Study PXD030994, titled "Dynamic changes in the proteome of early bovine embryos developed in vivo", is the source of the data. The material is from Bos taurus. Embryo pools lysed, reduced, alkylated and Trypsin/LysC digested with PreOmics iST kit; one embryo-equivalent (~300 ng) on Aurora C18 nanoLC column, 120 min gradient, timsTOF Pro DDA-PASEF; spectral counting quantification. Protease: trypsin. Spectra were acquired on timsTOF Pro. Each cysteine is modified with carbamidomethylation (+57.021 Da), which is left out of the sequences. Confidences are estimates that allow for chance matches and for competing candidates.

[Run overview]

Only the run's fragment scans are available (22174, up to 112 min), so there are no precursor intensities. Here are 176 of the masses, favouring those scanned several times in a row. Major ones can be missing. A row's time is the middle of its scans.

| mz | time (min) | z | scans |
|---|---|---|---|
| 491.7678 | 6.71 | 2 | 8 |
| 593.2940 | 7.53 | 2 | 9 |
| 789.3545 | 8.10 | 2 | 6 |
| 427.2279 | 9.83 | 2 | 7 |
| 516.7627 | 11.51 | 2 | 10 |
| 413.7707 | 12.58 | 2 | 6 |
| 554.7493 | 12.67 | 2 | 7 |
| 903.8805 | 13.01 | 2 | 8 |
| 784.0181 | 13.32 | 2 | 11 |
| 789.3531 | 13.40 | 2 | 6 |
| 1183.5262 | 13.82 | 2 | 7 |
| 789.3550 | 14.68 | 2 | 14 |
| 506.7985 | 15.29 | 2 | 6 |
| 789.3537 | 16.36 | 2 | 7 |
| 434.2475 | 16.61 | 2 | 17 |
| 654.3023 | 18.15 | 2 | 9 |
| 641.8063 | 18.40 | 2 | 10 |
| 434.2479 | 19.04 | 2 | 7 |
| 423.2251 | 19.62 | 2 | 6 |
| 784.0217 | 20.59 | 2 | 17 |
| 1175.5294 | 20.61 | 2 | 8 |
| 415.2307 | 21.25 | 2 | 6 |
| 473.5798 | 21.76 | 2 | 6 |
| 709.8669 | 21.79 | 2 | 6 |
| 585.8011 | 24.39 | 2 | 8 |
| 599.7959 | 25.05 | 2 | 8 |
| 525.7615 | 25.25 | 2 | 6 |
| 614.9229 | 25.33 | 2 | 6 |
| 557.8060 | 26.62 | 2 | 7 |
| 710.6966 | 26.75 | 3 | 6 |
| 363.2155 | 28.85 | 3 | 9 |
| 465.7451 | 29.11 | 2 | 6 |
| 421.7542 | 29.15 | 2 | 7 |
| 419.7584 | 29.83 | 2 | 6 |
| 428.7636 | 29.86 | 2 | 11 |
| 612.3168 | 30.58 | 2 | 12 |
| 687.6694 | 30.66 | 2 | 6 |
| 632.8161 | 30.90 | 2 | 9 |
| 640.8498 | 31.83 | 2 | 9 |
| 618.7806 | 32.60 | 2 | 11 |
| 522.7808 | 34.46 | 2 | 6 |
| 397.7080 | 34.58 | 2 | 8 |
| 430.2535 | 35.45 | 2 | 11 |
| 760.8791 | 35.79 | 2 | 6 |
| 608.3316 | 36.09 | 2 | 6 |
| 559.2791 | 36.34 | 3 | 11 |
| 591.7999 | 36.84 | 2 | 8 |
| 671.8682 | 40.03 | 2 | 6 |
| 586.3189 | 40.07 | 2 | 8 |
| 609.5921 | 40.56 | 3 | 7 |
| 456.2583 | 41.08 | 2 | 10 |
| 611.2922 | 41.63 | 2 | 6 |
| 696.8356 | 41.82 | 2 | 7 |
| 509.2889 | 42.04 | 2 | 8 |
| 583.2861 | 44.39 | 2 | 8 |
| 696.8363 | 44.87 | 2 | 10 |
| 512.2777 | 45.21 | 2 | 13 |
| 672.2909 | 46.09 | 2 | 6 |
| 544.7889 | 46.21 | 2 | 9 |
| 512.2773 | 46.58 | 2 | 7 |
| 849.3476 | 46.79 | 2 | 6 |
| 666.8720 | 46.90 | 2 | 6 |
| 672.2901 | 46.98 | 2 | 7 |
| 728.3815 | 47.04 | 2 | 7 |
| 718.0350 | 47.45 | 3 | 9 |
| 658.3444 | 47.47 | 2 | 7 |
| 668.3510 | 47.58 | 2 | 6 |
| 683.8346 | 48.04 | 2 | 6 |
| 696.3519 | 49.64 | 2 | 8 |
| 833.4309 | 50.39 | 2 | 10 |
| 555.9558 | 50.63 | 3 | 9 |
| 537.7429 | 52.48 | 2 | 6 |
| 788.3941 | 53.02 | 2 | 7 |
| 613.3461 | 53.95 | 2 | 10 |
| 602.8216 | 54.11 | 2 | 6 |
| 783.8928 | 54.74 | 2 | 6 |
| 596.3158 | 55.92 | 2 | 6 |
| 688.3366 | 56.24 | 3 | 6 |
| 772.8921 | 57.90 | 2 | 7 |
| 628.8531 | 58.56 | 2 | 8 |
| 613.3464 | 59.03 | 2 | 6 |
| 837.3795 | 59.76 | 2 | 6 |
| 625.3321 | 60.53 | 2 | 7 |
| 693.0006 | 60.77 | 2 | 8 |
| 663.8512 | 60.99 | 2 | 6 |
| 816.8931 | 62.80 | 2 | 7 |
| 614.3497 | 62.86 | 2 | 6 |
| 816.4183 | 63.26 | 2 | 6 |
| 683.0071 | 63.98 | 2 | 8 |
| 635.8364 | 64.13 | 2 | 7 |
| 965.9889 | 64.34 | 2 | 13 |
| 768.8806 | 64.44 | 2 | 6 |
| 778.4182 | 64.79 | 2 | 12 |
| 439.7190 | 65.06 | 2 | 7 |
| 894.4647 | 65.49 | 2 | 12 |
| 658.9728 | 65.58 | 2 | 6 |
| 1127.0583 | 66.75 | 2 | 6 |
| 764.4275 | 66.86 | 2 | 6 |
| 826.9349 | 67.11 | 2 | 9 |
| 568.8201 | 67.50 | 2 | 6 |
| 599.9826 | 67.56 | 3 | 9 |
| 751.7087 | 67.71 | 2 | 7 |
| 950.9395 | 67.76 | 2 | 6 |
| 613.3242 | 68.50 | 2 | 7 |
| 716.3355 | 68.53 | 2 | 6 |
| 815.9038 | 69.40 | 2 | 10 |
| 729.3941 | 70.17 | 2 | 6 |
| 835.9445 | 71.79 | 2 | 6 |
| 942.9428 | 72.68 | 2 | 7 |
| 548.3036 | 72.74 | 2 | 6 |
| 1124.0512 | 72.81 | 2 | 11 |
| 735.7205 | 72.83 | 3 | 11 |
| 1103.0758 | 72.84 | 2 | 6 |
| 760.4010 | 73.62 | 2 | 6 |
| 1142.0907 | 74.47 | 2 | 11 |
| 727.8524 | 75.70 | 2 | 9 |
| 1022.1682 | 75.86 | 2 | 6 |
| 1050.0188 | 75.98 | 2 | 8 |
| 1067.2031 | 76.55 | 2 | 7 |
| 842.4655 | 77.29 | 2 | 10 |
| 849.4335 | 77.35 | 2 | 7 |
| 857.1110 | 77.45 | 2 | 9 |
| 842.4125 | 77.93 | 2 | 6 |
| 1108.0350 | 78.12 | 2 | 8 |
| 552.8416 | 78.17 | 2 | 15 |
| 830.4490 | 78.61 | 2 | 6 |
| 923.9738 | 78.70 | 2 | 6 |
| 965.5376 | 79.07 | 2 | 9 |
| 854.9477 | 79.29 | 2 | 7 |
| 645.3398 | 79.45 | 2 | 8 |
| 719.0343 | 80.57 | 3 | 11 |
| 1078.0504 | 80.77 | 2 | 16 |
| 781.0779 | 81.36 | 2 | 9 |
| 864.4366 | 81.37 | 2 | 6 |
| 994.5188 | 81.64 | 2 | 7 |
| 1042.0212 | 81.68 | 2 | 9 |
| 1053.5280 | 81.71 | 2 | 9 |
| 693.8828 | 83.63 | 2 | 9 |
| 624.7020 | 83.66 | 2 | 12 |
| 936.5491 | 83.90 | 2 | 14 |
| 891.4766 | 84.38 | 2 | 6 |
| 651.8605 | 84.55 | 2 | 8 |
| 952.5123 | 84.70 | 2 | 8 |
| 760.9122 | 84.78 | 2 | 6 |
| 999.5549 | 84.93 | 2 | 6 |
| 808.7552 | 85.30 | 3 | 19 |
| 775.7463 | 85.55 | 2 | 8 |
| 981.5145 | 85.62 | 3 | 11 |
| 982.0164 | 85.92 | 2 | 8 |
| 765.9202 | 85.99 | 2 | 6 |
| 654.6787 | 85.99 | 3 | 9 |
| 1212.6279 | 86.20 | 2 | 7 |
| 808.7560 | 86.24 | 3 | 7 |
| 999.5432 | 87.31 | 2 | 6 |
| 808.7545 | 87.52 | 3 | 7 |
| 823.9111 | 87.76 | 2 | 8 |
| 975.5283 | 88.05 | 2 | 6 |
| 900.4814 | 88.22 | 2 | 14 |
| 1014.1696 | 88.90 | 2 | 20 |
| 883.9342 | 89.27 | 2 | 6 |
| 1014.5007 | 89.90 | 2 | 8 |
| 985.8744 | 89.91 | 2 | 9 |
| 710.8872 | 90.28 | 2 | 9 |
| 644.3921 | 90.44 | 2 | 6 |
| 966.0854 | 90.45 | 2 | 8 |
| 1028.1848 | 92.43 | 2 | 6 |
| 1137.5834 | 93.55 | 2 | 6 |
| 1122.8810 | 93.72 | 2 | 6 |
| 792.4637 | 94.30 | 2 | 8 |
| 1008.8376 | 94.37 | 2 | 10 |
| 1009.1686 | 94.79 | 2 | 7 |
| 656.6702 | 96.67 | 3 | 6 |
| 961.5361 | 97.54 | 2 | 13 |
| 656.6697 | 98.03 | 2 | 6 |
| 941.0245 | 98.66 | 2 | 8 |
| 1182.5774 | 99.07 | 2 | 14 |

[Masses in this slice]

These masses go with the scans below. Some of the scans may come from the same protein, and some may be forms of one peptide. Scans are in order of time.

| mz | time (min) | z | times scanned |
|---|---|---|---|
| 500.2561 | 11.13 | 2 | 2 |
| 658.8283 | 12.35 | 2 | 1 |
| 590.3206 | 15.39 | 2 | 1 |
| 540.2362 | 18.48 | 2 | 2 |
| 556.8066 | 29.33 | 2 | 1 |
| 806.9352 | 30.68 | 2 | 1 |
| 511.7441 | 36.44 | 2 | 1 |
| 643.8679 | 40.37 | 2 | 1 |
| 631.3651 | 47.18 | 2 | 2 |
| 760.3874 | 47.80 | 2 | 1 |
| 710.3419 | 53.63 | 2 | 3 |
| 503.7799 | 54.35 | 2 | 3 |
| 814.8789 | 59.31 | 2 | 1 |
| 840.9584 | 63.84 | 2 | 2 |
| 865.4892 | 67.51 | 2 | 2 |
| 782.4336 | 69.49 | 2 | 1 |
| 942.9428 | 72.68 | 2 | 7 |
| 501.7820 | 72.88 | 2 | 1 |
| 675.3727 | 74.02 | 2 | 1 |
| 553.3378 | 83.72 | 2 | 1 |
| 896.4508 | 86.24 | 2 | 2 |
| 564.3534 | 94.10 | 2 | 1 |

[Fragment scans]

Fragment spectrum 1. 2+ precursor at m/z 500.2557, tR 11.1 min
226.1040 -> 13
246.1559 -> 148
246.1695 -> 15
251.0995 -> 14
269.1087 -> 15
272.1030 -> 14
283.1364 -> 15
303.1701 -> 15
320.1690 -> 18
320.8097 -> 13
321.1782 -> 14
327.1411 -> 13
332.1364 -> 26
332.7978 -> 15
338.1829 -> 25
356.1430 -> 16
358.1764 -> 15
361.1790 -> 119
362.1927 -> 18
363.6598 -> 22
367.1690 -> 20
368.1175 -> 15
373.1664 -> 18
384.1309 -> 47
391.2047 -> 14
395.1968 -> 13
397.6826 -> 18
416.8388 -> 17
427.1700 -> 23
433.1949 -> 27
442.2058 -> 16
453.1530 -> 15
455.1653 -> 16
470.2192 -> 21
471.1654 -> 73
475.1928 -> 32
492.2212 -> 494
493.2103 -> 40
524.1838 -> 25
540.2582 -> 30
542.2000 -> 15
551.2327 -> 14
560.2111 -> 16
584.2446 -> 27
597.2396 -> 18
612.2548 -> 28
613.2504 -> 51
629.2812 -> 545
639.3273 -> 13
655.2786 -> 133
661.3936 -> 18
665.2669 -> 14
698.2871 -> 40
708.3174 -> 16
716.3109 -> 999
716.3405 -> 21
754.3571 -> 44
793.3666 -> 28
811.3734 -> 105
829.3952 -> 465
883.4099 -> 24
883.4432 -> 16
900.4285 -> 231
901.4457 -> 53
Peak annotations: 246.1559 [y2 +AR], 361.1790 [y3 +D], 492.2212 [y4 +M], 629.2812 [y5 +H], 716.3109 [y6 +S], 829.3952 [y7 +L], 900.4285 [y8 +A], 639.3273 [b6], 320.1690 [b6^2+], 754.3571 [b7 +D], 475.1928 [y4-NH3], 612.2548 [y5-NH3], 883.4099 [y8-NH3], 442.2058 [y8-NH3^2+], 338.1829 [LSH internal], 384.1309 [HMD internal], 471.1654 [SHMD internal]
Candidate peptides:
  VALSHMDAR (99%)

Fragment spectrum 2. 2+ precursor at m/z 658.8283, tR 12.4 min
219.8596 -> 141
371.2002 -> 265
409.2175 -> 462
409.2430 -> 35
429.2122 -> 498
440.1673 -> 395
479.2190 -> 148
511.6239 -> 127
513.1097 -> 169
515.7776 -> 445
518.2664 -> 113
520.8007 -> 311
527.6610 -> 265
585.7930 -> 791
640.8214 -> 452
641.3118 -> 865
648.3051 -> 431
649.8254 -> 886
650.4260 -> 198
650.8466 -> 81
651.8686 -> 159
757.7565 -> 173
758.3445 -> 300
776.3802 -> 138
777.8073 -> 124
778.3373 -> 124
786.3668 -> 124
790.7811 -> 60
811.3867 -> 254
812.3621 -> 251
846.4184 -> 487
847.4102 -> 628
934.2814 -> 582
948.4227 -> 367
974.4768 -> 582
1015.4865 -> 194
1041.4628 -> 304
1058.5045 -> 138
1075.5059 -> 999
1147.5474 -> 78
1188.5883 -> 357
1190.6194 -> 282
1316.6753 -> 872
Peak annotations: 371.2002 [y3 +SHK], 518.2664 [y4 +F], 1075.5059 [y9], 1188.5883 [y10 +L], 758.3445 [y6-NH3], 479.2190 [y8-NH3^2+], 585.7930 [y10-H2O^2+], 649.8254 [precursor-H2O^2+]
Candidate peptides:
  QLTQAQEFSHK (99%)

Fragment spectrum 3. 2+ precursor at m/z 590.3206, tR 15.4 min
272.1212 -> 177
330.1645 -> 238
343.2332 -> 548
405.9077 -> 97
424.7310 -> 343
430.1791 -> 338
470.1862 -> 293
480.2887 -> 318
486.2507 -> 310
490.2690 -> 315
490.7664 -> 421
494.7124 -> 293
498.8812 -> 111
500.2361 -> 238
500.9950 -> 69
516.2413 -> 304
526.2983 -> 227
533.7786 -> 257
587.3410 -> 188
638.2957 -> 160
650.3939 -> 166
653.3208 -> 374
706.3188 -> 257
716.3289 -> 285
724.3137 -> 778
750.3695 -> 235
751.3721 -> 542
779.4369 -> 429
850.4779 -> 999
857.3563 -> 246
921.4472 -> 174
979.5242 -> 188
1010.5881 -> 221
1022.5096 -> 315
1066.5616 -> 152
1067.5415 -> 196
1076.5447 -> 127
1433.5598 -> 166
Peak annotations: 343.2332 [y3 +PVK], 480.2887 [y4 +H], 650.3939 [y6 +AV], 779.4369 [y7 +E], 850.4779 [y8 +A], 979.5242 [y9 +E], 490.2690 [y9^2+], 1066.5616 [y10 +S], 533.7786 [y10^2+], 330.1645 [b3 +ISE], 272.1212 [AEA internal]
Candidate peptides:
  ISEAEAVHPVK (99%)

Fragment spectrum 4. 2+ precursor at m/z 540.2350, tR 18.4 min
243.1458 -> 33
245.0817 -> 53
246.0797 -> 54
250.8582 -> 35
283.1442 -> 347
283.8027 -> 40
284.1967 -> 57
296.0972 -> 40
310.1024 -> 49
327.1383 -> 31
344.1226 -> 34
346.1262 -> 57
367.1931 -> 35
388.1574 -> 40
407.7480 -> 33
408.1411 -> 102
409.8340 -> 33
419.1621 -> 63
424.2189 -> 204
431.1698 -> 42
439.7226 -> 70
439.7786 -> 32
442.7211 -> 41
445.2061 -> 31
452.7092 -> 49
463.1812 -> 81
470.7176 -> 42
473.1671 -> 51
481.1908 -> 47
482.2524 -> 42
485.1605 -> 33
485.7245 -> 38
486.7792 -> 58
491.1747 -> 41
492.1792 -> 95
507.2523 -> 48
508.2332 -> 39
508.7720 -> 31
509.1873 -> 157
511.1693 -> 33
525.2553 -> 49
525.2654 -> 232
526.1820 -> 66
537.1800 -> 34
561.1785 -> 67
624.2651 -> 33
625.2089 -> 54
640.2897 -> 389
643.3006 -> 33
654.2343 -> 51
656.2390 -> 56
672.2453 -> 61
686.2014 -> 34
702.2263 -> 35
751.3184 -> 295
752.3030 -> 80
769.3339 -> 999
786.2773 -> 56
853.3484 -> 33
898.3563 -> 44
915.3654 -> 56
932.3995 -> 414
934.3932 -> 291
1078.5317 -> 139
Peak annotations: 424.2189 [y3 +YNK], 525.2654 [y4 +T], 640.2897 [y5 +D], 769.3339 [y6 +E], 932.3995 [y7 +Y], 243.1458 [y2-H2O], 507.2523 [y4-H2O], 508.2332 [y4-NH3], 751.3184 [y6-H2O], 752.3030 [y6-NH3], 283.1442 [a2], 346.1262 [EDT internal], 408.1411 [YED internal], 509.1873 [YEDT internal]
Candidate peptides:
  FYEDTYNK (99%)

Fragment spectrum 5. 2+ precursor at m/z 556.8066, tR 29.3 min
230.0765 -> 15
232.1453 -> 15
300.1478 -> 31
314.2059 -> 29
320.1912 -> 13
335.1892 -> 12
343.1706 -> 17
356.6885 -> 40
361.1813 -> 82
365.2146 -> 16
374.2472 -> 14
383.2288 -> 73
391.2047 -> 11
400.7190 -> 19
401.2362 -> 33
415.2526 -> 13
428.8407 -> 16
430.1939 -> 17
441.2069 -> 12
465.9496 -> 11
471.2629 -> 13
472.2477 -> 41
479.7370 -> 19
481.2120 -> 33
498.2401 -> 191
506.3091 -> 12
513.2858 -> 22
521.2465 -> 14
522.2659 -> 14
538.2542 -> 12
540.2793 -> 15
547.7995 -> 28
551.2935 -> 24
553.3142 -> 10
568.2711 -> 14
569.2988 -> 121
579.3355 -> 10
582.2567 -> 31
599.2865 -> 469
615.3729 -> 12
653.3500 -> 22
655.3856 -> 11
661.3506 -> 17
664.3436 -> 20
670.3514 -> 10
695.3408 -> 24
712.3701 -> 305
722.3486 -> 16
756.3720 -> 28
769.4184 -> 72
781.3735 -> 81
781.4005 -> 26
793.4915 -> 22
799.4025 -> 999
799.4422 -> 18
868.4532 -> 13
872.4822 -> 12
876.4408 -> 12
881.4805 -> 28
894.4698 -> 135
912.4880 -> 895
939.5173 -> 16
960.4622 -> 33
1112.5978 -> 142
Peak annotations: 361.1813 [y3 +EGR], 498.2401 [y4 +H], 599.2865 [y5 +T], 300.1478 [y5^2+], 712.3701 [y6 +L], 356.6885 [y6^2+], 799.4025 [y7 +S], 912.4880 [y8 +L], 513.2858 [y9^2+ +I], 314.2059 [b3 +SIL], 401.2362 [b4 +S], 615.3729 [b6 +LT], 343.1706 [y3-H2O], 481.2120 [y4-NH3], 582.2567 [y5-NH3], 695.3408 [y6-NH3], 894.4698 [y8-H2O], 383.2288 [b4-H2O], 547.7995 [precursor-H2O^2+], 1112.5978 [precursor], 415.2526 [LSLT internal]
Candidate peptides:
  SILSLTHEGR (99%)

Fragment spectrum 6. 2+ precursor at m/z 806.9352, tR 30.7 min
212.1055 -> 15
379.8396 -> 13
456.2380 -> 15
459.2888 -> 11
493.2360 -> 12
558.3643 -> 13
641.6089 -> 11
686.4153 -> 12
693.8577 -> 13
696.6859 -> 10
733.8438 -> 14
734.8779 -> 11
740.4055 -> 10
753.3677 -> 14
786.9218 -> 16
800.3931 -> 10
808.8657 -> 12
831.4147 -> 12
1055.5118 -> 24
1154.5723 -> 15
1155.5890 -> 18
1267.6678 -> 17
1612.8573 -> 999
Peak annotations: 459.2888 [y4], 558.3643 [y5 +V], 686.4153 [y7 +GA], 1055.5118 [b11], 1154.5723 [b12 +V], 1267.6678 [b13 +L], 1612.8573 [precursor]
Candidate peptides:
  AEAARIEGEGAVLQAK (90%)

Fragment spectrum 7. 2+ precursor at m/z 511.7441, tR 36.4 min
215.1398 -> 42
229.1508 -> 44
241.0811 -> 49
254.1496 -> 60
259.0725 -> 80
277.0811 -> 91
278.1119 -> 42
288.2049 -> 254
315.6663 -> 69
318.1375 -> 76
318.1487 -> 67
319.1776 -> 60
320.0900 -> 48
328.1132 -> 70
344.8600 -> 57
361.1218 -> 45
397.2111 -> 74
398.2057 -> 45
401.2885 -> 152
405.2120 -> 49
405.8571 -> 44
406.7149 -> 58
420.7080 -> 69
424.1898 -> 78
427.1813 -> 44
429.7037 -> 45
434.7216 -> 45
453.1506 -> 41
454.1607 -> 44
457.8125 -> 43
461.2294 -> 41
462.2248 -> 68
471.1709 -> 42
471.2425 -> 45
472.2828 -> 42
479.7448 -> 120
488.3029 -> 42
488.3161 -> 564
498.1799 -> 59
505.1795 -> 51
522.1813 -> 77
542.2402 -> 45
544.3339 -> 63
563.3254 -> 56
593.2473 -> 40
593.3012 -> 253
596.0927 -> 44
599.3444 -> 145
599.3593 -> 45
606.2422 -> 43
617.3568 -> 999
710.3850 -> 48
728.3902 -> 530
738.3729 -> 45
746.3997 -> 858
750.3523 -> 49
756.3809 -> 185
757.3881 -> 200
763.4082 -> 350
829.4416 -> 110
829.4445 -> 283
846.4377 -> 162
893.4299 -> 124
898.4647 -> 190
Peak annotations: 288.2049 [y2 +IR], 401.2885 [y3 +I], 488.3161 [y4 +S], 617.3568 [y5 +E], 746.3997 [y6 +E], 893.4299 [y7 +M[Oxidation]], 277.0811 [b2 +[Acetyl]-SM[Oxidation]], 599.3444 [y5-H2O], 728.3902 [y6-H2O], 829.4416 [y7-CH4SO], 259.0725 [b2-H2O], 471.1709 [b4-CH4SO], 479.7448 [precursor-CH4SO^2+]
Candidate peptides:
  [Acetyl]-SM[Oxidation]EESIIR (99%)

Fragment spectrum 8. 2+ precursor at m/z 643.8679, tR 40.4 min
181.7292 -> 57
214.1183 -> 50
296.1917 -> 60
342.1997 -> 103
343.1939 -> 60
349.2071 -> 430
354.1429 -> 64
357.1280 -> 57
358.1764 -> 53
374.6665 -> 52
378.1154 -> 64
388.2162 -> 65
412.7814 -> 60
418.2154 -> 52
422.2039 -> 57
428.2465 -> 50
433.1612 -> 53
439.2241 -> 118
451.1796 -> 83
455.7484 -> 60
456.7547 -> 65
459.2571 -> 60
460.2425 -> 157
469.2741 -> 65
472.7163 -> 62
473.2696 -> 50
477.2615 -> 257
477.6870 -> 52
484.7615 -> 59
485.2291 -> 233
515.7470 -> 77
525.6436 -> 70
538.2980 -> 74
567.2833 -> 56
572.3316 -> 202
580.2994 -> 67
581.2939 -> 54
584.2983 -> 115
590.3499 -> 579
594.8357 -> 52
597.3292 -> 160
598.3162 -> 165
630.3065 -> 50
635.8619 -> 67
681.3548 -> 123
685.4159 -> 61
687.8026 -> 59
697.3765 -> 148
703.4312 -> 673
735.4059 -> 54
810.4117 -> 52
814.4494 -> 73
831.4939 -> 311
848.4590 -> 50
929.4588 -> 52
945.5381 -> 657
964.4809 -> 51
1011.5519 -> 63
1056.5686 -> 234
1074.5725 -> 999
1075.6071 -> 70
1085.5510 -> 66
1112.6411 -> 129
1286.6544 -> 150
Peak annotations: 349.2071 [y3 +TTK], 477.2615 [y4 +Q], 590.3499 [y5 +L], 703.4312 [y6 +L], 831.4939 [y7 +Q], 945.5381 [y8 +N], 473.2696 [y8^2+], 1074.5725 [y9 +E], 342.1997 [b3 +VLE], 584.2983 [b5 +NQ], 697.3765 [b6 +L], 459.2571 [y4-H2O], 460.2425 [y4-NH3], 572.3316 [y5-H2O], 685.4159 [y6-H2O], 814.4494 [y7-NH3], 1056.5686 [y9-H2O], 439.2241 [b4-NH3], 567.2833 [b5-NH3], 343.1939 [LQT internal], 469.2741 [NQLL internal], 485.2291 [LENQ internal]
Candidate peptides:
  VLENQLLQTTK (99%)

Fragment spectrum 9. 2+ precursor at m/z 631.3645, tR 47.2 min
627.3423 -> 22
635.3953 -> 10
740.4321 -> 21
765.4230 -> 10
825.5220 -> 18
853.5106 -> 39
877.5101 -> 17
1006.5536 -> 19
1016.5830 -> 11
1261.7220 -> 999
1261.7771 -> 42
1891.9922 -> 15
Peak annotations: 635.3953 [y5], 877.5101 [y7 +LE], 1006.5536 [y8 +E], 627.3423 [b5], 740.4321 [b6 +L], 853.5106 [b7 +L], 1016.5830 [b8 +Y], 825.5220 [a7], 1261.7220 [precursor]
Candidate peptides:
  VRELELLYAR (90%)

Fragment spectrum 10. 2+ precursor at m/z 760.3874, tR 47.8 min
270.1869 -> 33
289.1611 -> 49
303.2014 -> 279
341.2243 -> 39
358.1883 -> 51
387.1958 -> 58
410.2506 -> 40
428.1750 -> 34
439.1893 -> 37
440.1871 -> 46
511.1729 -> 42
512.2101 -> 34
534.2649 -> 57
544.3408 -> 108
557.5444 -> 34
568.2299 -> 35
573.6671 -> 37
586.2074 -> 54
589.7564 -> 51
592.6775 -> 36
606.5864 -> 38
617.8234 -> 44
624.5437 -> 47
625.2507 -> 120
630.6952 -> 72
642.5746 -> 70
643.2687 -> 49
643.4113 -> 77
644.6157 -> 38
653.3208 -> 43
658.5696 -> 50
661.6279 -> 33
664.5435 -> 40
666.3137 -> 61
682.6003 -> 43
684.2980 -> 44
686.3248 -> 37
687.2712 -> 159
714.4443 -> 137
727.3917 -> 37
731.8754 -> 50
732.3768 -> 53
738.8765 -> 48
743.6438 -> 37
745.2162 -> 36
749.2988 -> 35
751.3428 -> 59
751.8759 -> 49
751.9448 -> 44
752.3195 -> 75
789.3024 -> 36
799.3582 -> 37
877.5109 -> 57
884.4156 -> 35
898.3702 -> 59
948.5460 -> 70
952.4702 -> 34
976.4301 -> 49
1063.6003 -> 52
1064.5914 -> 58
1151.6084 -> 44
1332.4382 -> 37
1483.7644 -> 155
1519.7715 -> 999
Peak annotations: 303.2014 [y3 +VGK], 544.3408 [y5 +IQ], 643.4113 [y6 +V], 714.4443 [y7 +A], 877.5109 [y8 +Y], 948.5460 [y9 +A], 731.8754 [y15^2+], 643.2687 [b8], 976.4301 [b11 +YAV], 617.8234 [y12-NH3^2+], 439.1893 [b6-H2O], 625.2507 [b8-H2O], 751.8759 [precursor-NH3^2+], 1519.7715 [precursor], 732.3768 [y15^2+ 13C]
Candidate peptides:
  GPGGTSDAYAVIQVGK (90%)

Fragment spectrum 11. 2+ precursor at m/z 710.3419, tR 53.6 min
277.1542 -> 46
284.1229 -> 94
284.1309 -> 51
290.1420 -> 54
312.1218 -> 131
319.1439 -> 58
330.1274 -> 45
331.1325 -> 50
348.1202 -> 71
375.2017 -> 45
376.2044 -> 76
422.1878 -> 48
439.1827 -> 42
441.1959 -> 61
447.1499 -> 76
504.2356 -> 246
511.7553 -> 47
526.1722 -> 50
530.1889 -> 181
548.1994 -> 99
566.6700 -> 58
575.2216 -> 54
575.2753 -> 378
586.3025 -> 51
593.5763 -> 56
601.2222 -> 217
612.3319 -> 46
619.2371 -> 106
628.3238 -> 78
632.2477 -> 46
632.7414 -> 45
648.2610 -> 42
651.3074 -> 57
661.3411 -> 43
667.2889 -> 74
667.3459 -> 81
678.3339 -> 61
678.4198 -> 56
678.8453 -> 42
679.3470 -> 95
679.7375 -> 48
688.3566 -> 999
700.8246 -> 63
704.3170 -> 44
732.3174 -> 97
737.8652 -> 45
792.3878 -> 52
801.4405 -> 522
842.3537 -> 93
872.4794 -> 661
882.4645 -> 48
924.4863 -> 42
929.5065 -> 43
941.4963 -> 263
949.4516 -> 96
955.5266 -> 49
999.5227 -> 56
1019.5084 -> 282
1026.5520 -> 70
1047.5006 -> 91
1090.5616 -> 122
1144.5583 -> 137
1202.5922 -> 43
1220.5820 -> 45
Peak annotations: 375.2017 [y3 +AER], 504.2356 [y4 +E], 575.2753 [y5 +A], 688.3566 [y6 +L], 801.4405 [y7 +L], 872.4794 [y8 +A], 1019.5084 [y9 +M[Oxidation]], 1090.5616 [y10 +A], 330.1274 [b3 +EAE], 548.1994 [b5 +AM[Oxidation]], 619.2371 [b6 +A], 732.3174 [b7 +L], 1026.5520 [y10-CH4SO], 312.1218 [b3-H2O], 530.1889 [b5-H2O], 601.2222 [b6-H2O], 348.1202 [EAM[Oxidation] internal]
Candidate peptides:
  EAEAM[Oxidation]ALLAEAER (99%)

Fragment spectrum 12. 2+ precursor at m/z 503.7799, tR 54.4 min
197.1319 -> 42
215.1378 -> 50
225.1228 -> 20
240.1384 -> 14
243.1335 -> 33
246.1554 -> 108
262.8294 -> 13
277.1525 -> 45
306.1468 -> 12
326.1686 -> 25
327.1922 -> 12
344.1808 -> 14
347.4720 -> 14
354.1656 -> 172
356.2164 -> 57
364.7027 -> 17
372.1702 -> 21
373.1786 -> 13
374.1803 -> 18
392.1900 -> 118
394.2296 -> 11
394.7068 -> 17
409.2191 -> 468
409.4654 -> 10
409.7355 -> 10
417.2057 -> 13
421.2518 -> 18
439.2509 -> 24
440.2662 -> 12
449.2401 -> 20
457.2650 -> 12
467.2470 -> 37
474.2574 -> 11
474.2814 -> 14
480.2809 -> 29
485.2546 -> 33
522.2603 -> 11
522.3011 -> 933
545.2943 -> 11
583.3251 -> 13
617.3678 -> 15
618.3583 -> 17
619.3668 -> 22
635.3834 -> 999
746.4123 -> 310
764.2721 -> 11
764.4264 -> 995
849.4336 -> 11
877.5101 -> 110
Against scan 9, this peptide measures about 255.17 Da lighter. Shared peaks include scan 9's y5 and y7. Shifted by that mass: scan 9's b5 to 372.1702 (b3 here), b6 to 485.2546 (b4 here).
Peak annotations: 246.1554 [y2 +AR], 409.2191 [y3 +Y], 522.3011 [y4 +L], 635.3834 [y5 +L], 764.4264 [y6 +E], 877.5101 [y7 +L], 243.1335 [b2 +EL], 372.1702 [b3 +E], 485.2546 [b4 +L], 392.1900 [y3-NH3], 618.3583 [y5-NH3], 746.4123 [y6-H2O], 225.1228 [b2-H2O], 354.1656 [b3-H2O], 467.2470 [b4-H2O], 215.1378 [a2], 344.1808 [a3], 457.2650 [a4], 277.1525 [LY internal], 356.2164 [LEL internal]
Candidate peptides:
  ELELLYAR (99%)

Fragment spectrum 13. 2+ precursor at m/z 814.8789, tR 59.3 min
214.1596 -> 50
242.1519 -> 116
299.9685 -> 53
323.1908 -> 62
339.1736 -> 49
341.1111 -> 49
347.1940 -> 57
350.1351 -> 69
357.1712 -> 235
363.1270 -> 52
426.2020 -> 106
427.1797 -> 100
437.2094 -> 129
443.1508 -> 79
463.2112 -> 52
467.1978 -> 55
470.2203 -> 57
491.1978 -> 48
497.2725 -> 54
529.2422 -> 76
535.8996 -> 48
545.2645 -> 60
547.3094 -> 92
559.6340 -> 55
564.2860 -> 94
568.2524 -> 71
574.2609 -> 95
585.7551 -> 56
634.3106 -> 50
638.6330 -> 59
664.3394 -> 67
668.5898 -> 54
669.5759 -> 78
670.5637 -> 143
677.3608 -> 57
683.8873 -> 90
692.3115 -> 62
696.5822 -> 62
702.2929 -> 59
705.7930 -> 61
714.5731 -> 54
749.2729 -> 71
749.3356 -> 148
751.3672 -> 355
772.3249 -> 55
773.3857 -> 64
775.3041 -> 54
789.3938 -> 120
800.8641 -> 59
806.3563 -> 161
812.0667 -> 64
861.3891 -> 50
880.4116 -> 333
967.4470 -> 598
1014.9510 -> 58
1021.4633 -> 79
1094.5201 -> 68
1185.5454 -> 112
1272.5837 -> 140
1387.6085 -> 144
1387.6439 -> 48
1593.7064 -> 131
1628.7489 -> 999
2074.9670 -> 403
Peak annotations: 437.2094 [y3 +DFR], 664.3394 [y5 +NL], 751.3672 [y6 +S], 880.4116 [y7 +E], 967.4470 [y8 +S], 1185.5454 [y10 +FA], 1272.5837 [y11 +S], 1387.6085 [y12 +D], 242.1519 [b2 +LQ], 357.1712 [b3 +D], 749.3356 [b7], 1021.4633 [y9-NH3], 426.2020 [b4-H2O], 427.1797 [b4-NH3], 574.2609 [b5-NH3], 806.3563 [precursor-NH3^2+], 1628.7489 [precursor], 350.1351 [DSF internal]
Candidate peptides:
  LQDSFASESNLDFR (99%)

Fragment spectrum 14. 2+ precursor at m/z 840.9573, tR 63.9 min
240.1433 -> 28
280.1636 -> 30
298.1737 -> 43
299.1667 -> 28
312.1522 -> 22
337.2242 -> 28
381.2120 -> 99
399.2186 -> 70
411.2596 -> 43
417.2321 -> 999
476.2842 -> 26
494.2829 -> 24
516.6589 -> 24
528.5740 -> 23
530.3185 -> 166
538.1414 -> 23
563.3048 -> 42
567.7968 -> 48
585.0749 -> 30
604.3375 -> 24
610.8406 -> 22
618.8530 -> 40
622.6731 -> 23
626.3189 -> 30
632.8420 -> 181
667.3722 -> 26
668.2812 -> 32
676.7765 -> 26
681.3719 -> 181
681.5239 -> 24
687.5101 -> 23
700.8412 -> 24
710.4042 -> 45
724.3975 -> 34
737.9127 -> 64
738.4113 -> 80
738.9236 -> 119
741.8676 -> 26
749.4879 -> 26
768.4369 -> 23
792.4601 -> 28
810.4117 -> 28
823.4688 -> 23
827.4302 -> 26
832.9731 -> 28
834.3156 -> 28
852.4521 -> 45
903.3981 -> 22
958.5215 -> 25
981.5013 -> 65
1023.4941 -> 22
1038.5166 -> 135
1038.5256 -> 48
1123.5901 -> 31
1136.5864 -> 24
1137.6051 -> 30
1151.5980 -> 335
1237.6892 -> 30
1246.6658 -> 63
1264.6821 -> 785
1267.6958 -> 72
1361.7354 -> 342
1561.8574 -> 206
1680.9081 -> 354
Peak annotations: 417.2321 [y4], 530.3185 [y5 +L], 724.3975 [b8], 852.4521 [b9 +Q], 981.5013 [b10 +E], 1038.5256 [b11 +G], 1151.5980 [b12 +L], 1264.6821 [b13 +L], 632.8420 [b13^2+], 1361.7354 [b14 +P], 681.3719 [b14^2+], 737.9127 [b15^2+ +I], 1561.8574 [b16 +S], 399.2186 [y4-H2O], 1246.6658 [b13-H2O], 1680.9081 [precursor], 280.1636 [PIS-H2O internal], 298.1737 [PIS internal], 411.2596 [LPIS internal], 738.4113 [b15^2+ 13C]
Candidate peptides:
  KPTGGPSVQEGLLPIST (99%)

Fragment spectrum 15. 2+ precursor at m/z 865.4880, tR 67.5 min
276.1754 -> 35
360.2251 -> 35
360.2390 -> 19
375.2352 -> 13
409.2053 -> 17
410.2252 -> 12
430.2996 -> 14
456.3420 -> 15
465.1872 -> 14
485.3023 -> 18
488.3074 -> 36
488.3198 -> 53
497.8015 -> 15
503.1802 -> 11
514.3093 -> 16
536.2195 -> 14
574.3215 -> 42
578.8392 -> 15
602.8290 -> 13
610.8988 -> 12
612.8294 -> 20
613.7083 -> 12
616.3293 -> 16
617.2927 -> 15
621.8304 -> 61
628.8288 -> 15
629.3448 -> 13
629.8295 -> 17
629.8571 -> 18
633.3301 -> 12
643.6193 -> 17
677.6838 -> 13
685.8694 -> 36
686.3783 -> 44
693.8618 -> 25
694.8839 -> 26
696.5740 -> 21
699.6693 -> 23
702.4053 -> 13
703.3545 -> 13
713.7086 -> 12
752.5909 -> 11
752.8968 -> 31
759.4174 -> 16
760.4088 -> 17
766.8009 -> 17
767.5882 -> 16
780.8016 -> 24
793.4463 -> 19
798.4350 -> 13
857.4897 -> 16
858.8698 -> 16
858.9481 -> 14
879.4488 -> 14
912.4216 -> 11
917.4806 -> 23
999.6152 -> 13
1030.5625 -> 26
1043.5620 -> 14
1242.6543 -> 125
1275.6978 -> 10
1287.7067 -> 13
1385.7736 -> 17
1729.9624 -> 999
Peak annotations: 574.3215 [y5], 703.3545 [y6 +E], 917.4806 [y8 +TL], 1030.5625 [y9 +L], 1242.6543 [y11 +PD], 621.8304 [y11^2+], 685.8694 [y12^2+ +K], 759.4174 [y13^2+ +F], 360.2251 [b3 +LVF], 488.3198 [b4 +K], 514.3093 [b9^2+], 578.8392 [b10^2+ +E], 798.4350 [y7-H2O], 612.8294 [y11-H2O^2+], 1729.9624 [precursor], 375.2352 [VFK internal]
Candidate peptides:
  LVFKPDLTLEEVQAK (99%)

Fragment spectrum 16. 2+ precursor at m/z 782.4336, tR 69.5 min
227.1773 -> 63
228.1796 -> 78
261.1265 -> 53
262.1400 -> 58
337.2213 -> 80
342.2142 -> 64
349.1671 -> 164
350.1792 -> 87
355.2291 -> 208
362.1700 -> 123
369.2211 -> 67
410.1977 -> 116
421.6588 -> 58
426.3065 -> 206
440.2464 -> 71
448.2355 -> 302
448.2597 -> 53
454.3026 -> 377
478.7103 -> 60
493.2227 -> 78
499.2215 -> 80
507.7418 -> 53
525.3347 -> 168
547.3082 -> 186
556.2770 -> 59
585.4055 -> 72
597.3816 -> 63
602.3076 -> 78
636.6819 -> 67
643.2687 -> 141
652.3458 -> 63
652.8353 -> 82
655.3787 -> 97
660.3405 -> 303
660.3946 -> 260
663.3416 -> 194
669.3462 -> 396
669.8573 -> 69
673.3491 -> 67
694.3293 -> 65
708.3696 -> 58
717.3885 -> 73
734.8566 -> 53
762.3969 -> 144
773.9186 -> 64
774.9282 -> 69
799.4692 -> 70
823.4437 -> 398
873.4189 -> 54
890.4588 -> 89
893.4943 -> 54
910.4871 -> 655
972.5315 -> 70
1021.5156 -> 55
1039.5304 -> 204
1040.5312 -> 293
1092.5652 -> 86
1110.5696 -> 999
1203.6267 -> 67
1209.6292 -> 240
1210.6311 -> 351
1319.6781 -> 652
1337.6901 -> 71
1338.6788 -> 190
Peak annotations: 262.1400 [y2 +DK], 349.1671 [y3 +S], 448.2355 [y4 +V], 547.3082 [y5 +V], 660.3946 [y6 +L], 823.4437 [y7 +Y], 910.4871 [y8 +S], 1039.5304 [y9 +E], 1110.5696 [y10 +A], 1209.6292 [y11 +V], 1337.6901 [y12 +Q], 669.3462 [y12^2+], 227.1773 [b2 +IL], 355.2291 [b3 +Q], 454.3026 [b4 +V], 525.3347 [b5 +A], 1021.5156 [y9-H2O], 1092.5652 [y10-H2O], 1319.6781 [y12-H2O], 660.3405 [y12-H2O^2+], 717.3885 [y13-NH3^2+], 337.2213 [b3-H2O], 426.3065 [a4], 773.9186 [precursor-NH3^2+], 1210.6311 [y11 13C]
Candidate peptides:
  ILQVAESYLVVSDK (99%)

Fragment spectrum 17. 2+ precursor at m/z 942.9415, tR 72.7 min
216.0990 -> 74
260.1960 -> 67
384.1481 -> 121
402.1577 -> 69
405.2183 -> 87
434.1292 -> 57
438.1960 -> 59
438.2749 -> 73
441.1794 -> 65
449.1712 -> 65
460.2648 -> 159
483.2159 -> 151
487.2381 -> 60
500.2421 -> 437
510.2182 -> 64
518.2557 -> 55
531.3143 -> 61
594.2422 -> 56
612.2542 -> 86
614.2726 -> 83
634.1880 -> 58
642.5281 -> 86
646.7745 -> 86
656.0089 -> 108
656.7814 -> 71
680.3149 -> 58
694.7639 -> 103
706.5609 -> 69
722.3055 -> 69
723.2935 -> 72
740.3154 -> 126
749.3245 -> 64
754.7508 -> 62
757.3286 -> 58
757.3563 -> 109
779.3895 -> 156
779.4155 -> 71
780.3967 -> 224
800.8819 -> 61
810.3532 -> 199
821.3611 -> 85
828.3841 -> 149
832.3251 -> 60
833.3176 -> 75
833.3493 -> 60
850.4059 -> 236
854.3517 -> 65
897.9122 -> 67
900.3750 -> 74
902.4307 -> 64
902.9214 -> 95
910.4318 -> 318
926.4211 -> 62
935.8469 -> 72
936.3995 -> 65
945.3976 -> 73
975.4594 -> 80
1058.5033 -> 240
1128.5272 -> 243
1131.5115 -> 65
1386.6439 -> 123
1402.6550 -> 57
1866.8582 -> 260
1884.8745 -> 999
Peak annotations: 260.1960 [y2 +IK], 531.3143 [y5 +AAE], 779.3895 [y7 +TM[Oxidation]], 910.4318 [y8 +M], 1128.5272 [y10 +AF], 850.4059 [y15^2+], 500.2421 [b5], 757.3563 [b7 +EQ], 828.3841 [b8 +A], 975.4594 [b9 +F], 384.1481 [b4-NH3], 483.2159 [b5-NH3], 612.2542 [b6-NH3], 740.3154 [b7-NH3], 1884.8745 [precursor]
Candidate peptides:
  NATNVEQAFMTM[Oxidation]AAEIK (95%)

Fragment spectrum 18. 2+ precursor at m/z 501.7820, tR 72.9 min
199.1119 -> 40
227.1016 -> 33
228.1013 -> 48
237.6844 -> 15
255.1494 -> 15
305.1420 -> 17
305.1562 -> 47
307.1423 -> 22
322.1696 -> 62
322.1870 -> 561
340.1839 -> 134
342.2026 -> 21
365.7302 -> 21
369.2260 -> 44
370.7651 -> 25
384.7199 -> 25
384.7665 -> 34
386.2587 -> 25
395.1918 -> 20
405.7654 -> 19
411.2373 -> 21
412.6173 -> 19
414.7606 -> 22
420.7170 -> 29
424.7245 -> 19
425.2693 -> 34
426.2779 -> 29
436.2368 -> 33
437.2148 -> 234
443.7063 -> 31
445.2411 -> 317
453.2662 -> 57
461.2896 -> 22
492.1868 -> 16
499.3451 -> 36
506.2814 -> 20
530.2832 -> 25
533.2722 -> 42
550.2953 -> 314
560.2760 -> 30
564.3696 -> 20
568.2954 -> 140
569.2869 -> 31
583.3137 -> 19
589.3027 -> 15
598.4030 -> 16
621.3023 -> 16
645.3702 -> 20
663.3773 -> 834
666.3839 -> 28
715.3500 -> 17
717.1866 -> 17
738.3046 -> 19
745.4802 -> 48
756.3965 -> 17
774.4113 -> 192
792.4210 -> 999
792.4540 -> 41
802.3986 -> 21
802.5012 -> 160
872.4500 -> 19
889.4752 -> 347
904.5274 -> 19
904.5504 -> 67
Peak annotations: 322.1870 [y2 +FR], 437.2148 [y3 +D], 550.2953 [y4 +L], 663.3773 [y5 +L], 792.4210 [y6 +E], 889.4752 [y7 +P], 445.2411 [y7^2+], 340.1839 [b3 +LPE], 453.2662 [b4 +L], 305.1562 [y2-NH3], 533.2722 [y4-NH3], 645.3702 [y5-H2O], 774.4113 [y6-H2O], 872.4500 [y7-NH3], 436.2368 [y7-H2O^2+], 322.1696 [b3-H2O], 227.1016 [PE internal], 342.2026 [LLD internal], 568.2954 [PELLD internal]
Candidate peptides:
  LPELLDFR (99%)

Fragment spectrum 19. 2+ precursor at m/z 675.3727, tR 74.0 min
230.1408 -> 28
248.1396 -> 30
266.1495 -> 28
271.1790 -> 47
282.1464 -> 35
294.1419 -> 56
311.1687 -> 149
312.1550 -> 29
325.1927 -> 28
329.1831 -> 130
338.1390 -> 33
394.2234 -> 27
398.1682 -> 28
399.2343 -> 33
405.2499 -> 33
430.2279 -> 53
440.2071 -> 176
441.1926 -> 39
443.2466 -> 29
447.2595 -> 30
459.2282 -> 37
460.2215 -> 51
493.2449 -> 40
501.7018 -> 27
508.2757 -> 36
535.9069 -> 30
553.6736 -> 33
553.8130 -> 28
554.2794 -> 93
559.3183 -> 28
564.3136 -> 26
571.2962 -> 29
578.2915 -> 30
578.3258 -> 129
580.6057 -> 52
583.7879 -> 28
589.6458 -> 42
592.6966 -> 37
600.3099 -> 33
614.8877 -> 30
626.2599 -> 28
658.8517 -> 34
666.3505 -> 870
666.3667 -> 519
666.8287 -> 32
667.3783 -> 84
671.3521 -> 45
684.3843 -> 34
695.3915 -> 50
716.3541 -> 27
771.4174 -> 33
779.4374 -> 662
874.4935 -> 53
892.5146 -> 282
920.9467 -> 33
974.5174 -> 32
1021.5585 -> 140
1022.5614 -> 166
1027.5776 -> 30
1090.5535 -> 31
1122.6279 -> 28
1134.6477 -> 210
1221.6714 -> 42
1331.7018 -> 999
Peak annotations: 666.3505 [y5], 779.4374 [y6 +I], 892.5146 [y7 +I], 1021.5585 [y8 +E], 1134.6477 [y9 +L], 1221.6714 [y10 +S], 329.1831 [b3 +QSL], 571.2962 [b5 +EI], 684.3843 [b6 +I], 771.4174 [b7 +S], 874.4935 [y7-H2O], 559.3183 [y9-NH3^2+], 311.1687 [b3-H2O], 312.1550 [b3-NH3], 440.2071 [b4-H2O], 441.1926 [b4-NH3], 554.2794 [b5-NH3], 666.3667 [precursor-H2O^2+], 443.2466 [SLEI internal], 1022.5614 [y8 13C]
Candidate peptides:
  QSLEIISQYLR (99%)

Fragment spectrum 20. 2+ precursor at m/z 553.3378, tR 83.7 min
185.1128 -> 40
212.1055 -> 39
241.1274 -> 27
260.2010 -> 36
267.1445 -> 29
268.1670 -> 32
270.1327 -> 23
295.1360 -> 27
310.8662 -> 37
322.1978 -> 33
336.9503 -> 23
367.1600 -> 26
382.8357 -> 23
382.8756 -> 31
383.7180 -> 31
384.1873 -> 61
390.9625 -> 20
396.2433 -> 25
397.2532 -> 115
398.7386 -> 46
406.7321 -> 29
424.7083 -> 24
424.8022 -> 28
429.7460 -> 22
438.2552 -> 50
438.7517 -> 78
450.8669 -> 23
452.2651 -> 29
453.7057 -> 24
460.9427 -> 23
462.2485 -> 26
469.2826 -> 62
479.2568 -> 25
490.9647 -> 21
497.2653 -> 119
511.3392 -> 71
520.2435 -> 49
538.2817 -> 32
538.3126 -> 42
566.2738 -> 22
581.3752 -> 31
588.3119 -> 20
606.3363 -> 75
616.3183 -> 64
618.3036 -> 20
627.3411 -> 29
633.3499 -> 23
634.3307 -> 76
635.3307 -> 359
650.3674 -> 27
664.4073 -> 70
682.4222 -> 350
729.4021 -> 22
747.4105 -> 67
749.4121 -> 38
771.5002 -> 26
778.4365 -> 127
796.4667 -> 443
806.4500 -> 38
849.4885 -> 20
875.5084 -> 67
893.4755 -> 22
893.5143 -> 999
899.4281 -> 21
Peak annotations: -
Candidate peptides: no confident match

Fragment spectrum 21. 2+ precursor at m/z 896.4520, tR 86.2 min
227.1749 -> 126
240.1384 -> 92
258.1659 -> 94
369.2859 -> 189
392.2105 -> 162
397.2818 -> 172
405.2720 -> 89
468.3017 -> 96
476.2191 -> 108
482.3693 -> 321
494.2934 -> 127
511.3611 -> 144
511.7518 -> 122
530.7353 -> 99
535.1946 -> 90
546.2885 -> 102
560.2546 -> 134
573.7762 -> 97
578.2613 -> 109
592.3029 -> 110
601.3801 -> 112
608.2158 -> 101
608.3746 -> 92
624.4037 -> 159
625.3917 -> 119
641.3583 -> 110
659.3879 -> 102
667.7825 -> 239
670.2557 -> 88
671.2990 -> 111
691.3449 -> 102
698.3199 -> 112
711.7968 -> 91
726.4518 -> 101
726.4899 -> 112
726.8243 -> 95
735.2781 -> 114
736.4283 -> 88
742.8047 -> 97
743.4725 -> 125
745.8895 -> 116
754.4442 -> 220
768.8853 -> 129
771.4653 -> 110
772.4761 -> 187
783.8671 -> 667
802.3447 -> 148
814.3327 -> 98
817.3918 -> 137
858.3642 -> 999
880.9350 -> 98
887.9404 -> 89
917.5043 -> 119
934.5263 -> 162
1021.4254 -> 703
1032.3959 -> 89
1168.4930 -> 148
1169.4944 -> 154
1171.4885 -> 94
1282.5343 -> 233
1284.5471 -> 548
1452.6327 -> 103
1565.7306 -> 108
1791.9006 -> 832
Peak annotations: 392.2105 [y4], 858.3642 [y8], 1021.4254 [y9 +Y], 1168.4930 [y10 +F], 1282.5343 [y11 +N], 698.3199 [y12^2+ +L], 1452.6327 [y13 +G], 726.8243 [y13^2+], 1565.7306 [y14 +L], 227.1749 [b2 +IL], 397.2818 [b4 +LG], 624.4037 [b6 +LN], 771.4653 [b7 +F], 934.5263 [b8 +Y], 754.4442 [b7-NH3], 917.5043 [b8-NH3], 369.2859 [a4], 887.9404 [precursor-NH3^2+], 1791.9006 [precursor], 1169.4944 [y10 13C]
Candidate peptides:
  ILLGLNFYGMDYSASK (99%)

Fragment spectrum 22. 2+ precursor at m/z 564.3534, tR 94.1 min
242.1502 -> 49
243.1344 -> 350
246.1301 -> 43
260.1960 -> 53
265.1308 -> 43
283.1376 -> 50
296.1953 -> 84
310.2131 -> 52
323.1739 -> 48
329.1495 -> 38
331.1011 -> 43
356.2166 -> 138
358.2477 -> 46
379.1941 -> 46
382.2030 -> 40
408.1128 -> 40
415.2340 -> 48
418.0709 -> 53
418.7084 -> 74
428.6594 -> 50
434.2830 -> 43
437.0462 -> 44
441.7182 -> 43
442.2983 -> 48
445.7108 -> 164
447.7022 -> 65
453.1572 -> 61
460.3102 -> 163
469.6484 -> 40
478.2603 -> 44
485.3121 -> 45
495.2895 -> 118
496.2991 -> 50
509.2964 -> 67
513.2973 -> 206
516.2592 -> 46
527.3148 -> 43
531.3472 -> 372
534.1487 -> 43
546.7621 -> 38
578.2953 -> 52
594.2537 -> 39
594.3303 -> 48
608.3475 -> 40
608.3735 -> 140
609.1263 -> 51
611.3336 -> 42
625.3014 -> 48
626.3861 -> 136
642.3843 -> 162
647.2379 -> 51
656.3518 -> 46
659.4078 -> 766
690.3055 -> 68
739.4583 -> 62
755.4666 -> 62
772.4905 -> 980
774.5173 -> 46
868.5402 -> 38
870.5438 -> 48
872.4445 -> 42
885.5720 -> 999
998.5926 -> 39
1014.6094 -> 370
Peak annotations: 260.1960 [y2 +IK], 460.3102 [y4 +TV], 531.3472 [y5 +A], 659.4078 [y6 +Q], 772.4905 [y7 +I], 885.5720 [y8 +I], 1014.6094 [y9 +E], 243.1344 [b2 +IE], 356.2166 [b3 +I], 442.2983 [y4-H2O], 642.3843 [y6-NH3], 755.4666 [y7-NH3], 868.5402 [y8-NH3], 434.2830 [y8-H2O^2+], 242.1502 [IQ internal]
Candidate peptides:
  IEIIQATVIK (99%)

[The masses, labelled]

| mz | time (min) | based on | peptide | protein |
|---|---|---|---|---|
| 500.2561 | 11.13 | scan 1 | VALSHMDAR | PTGFRN |
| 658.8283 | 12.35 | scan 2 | QLTQAQEFSHK | bst-2A1 |
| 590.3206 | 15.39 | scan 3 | ISEAEAVHPVK | MLYCD |
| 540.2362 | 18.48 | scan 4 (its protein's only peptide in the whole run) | FYEDTYNK | CD9 (rests on one peptide) |
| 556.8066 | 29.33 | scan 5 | SILSLTHEGR | PTGFRN |
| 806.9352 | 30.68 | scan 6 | AEAARIEGEGAVLQAK | MVP |
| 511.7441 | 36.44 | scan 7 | [Acetyl]-SM[Oxidation]EESIIR | MVP |
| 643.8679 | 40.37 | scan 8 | VLENQLLQTTK | TXNDC9 |
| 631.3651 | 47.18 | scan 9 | VRELELLYAR | MVP |
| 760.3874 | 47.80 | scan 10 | GPGGTSDAYAVIQVGK | RAB11FIP1 |
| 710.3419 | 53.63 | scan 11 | EAEAM[Oxidation]ALLAEAER | NAPA |
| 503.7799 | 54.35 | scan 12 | ELELLYAR | MVP |
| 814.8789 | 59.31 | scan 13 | LQDSFASESNLDFR | NUP205 |
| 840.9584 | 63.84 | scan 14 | KPTGGPSVQEGLLPIST | MVP |
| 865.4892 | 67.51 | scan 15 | LVFKPDLTLEEVQAK | B4GALT4 |
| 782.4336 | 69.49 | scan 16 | ILQVAESYLVVSDK | TBCD |
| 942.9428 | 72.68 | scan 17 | NATNVEQAFMTM[Oxidation]AAEIK | RAB1B |
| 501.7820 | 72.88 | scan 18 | LPELLDFR | ACSL1 |
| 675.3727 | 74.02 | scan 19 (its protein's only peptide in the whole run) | QSLEIISQYLR | MCL1 (rests on one peptide) |
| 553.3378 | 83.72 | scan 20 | unassigned | - |
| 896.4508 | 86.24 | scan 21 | ILLGLNFYGMDYSASK | CHID1 |
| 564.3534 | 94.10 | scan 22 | IEIIQATVIK | MVP |

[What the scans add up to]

- Scans 1 and 5: 2 peptides of Prostaglandin F2 receptor negative regulator (PTGFRN, F1MT41). These scans cover residues 195-204 and 346-354 of its 879 residues.
- Scans 6, 7, 9, 12, 14 and 22: 6 peptides of Major vault protein (MVP, Q3SYU9). These scans cover residues 2-9, 160-169, 730-745, 765-774 and 861-877 of its 890 residues.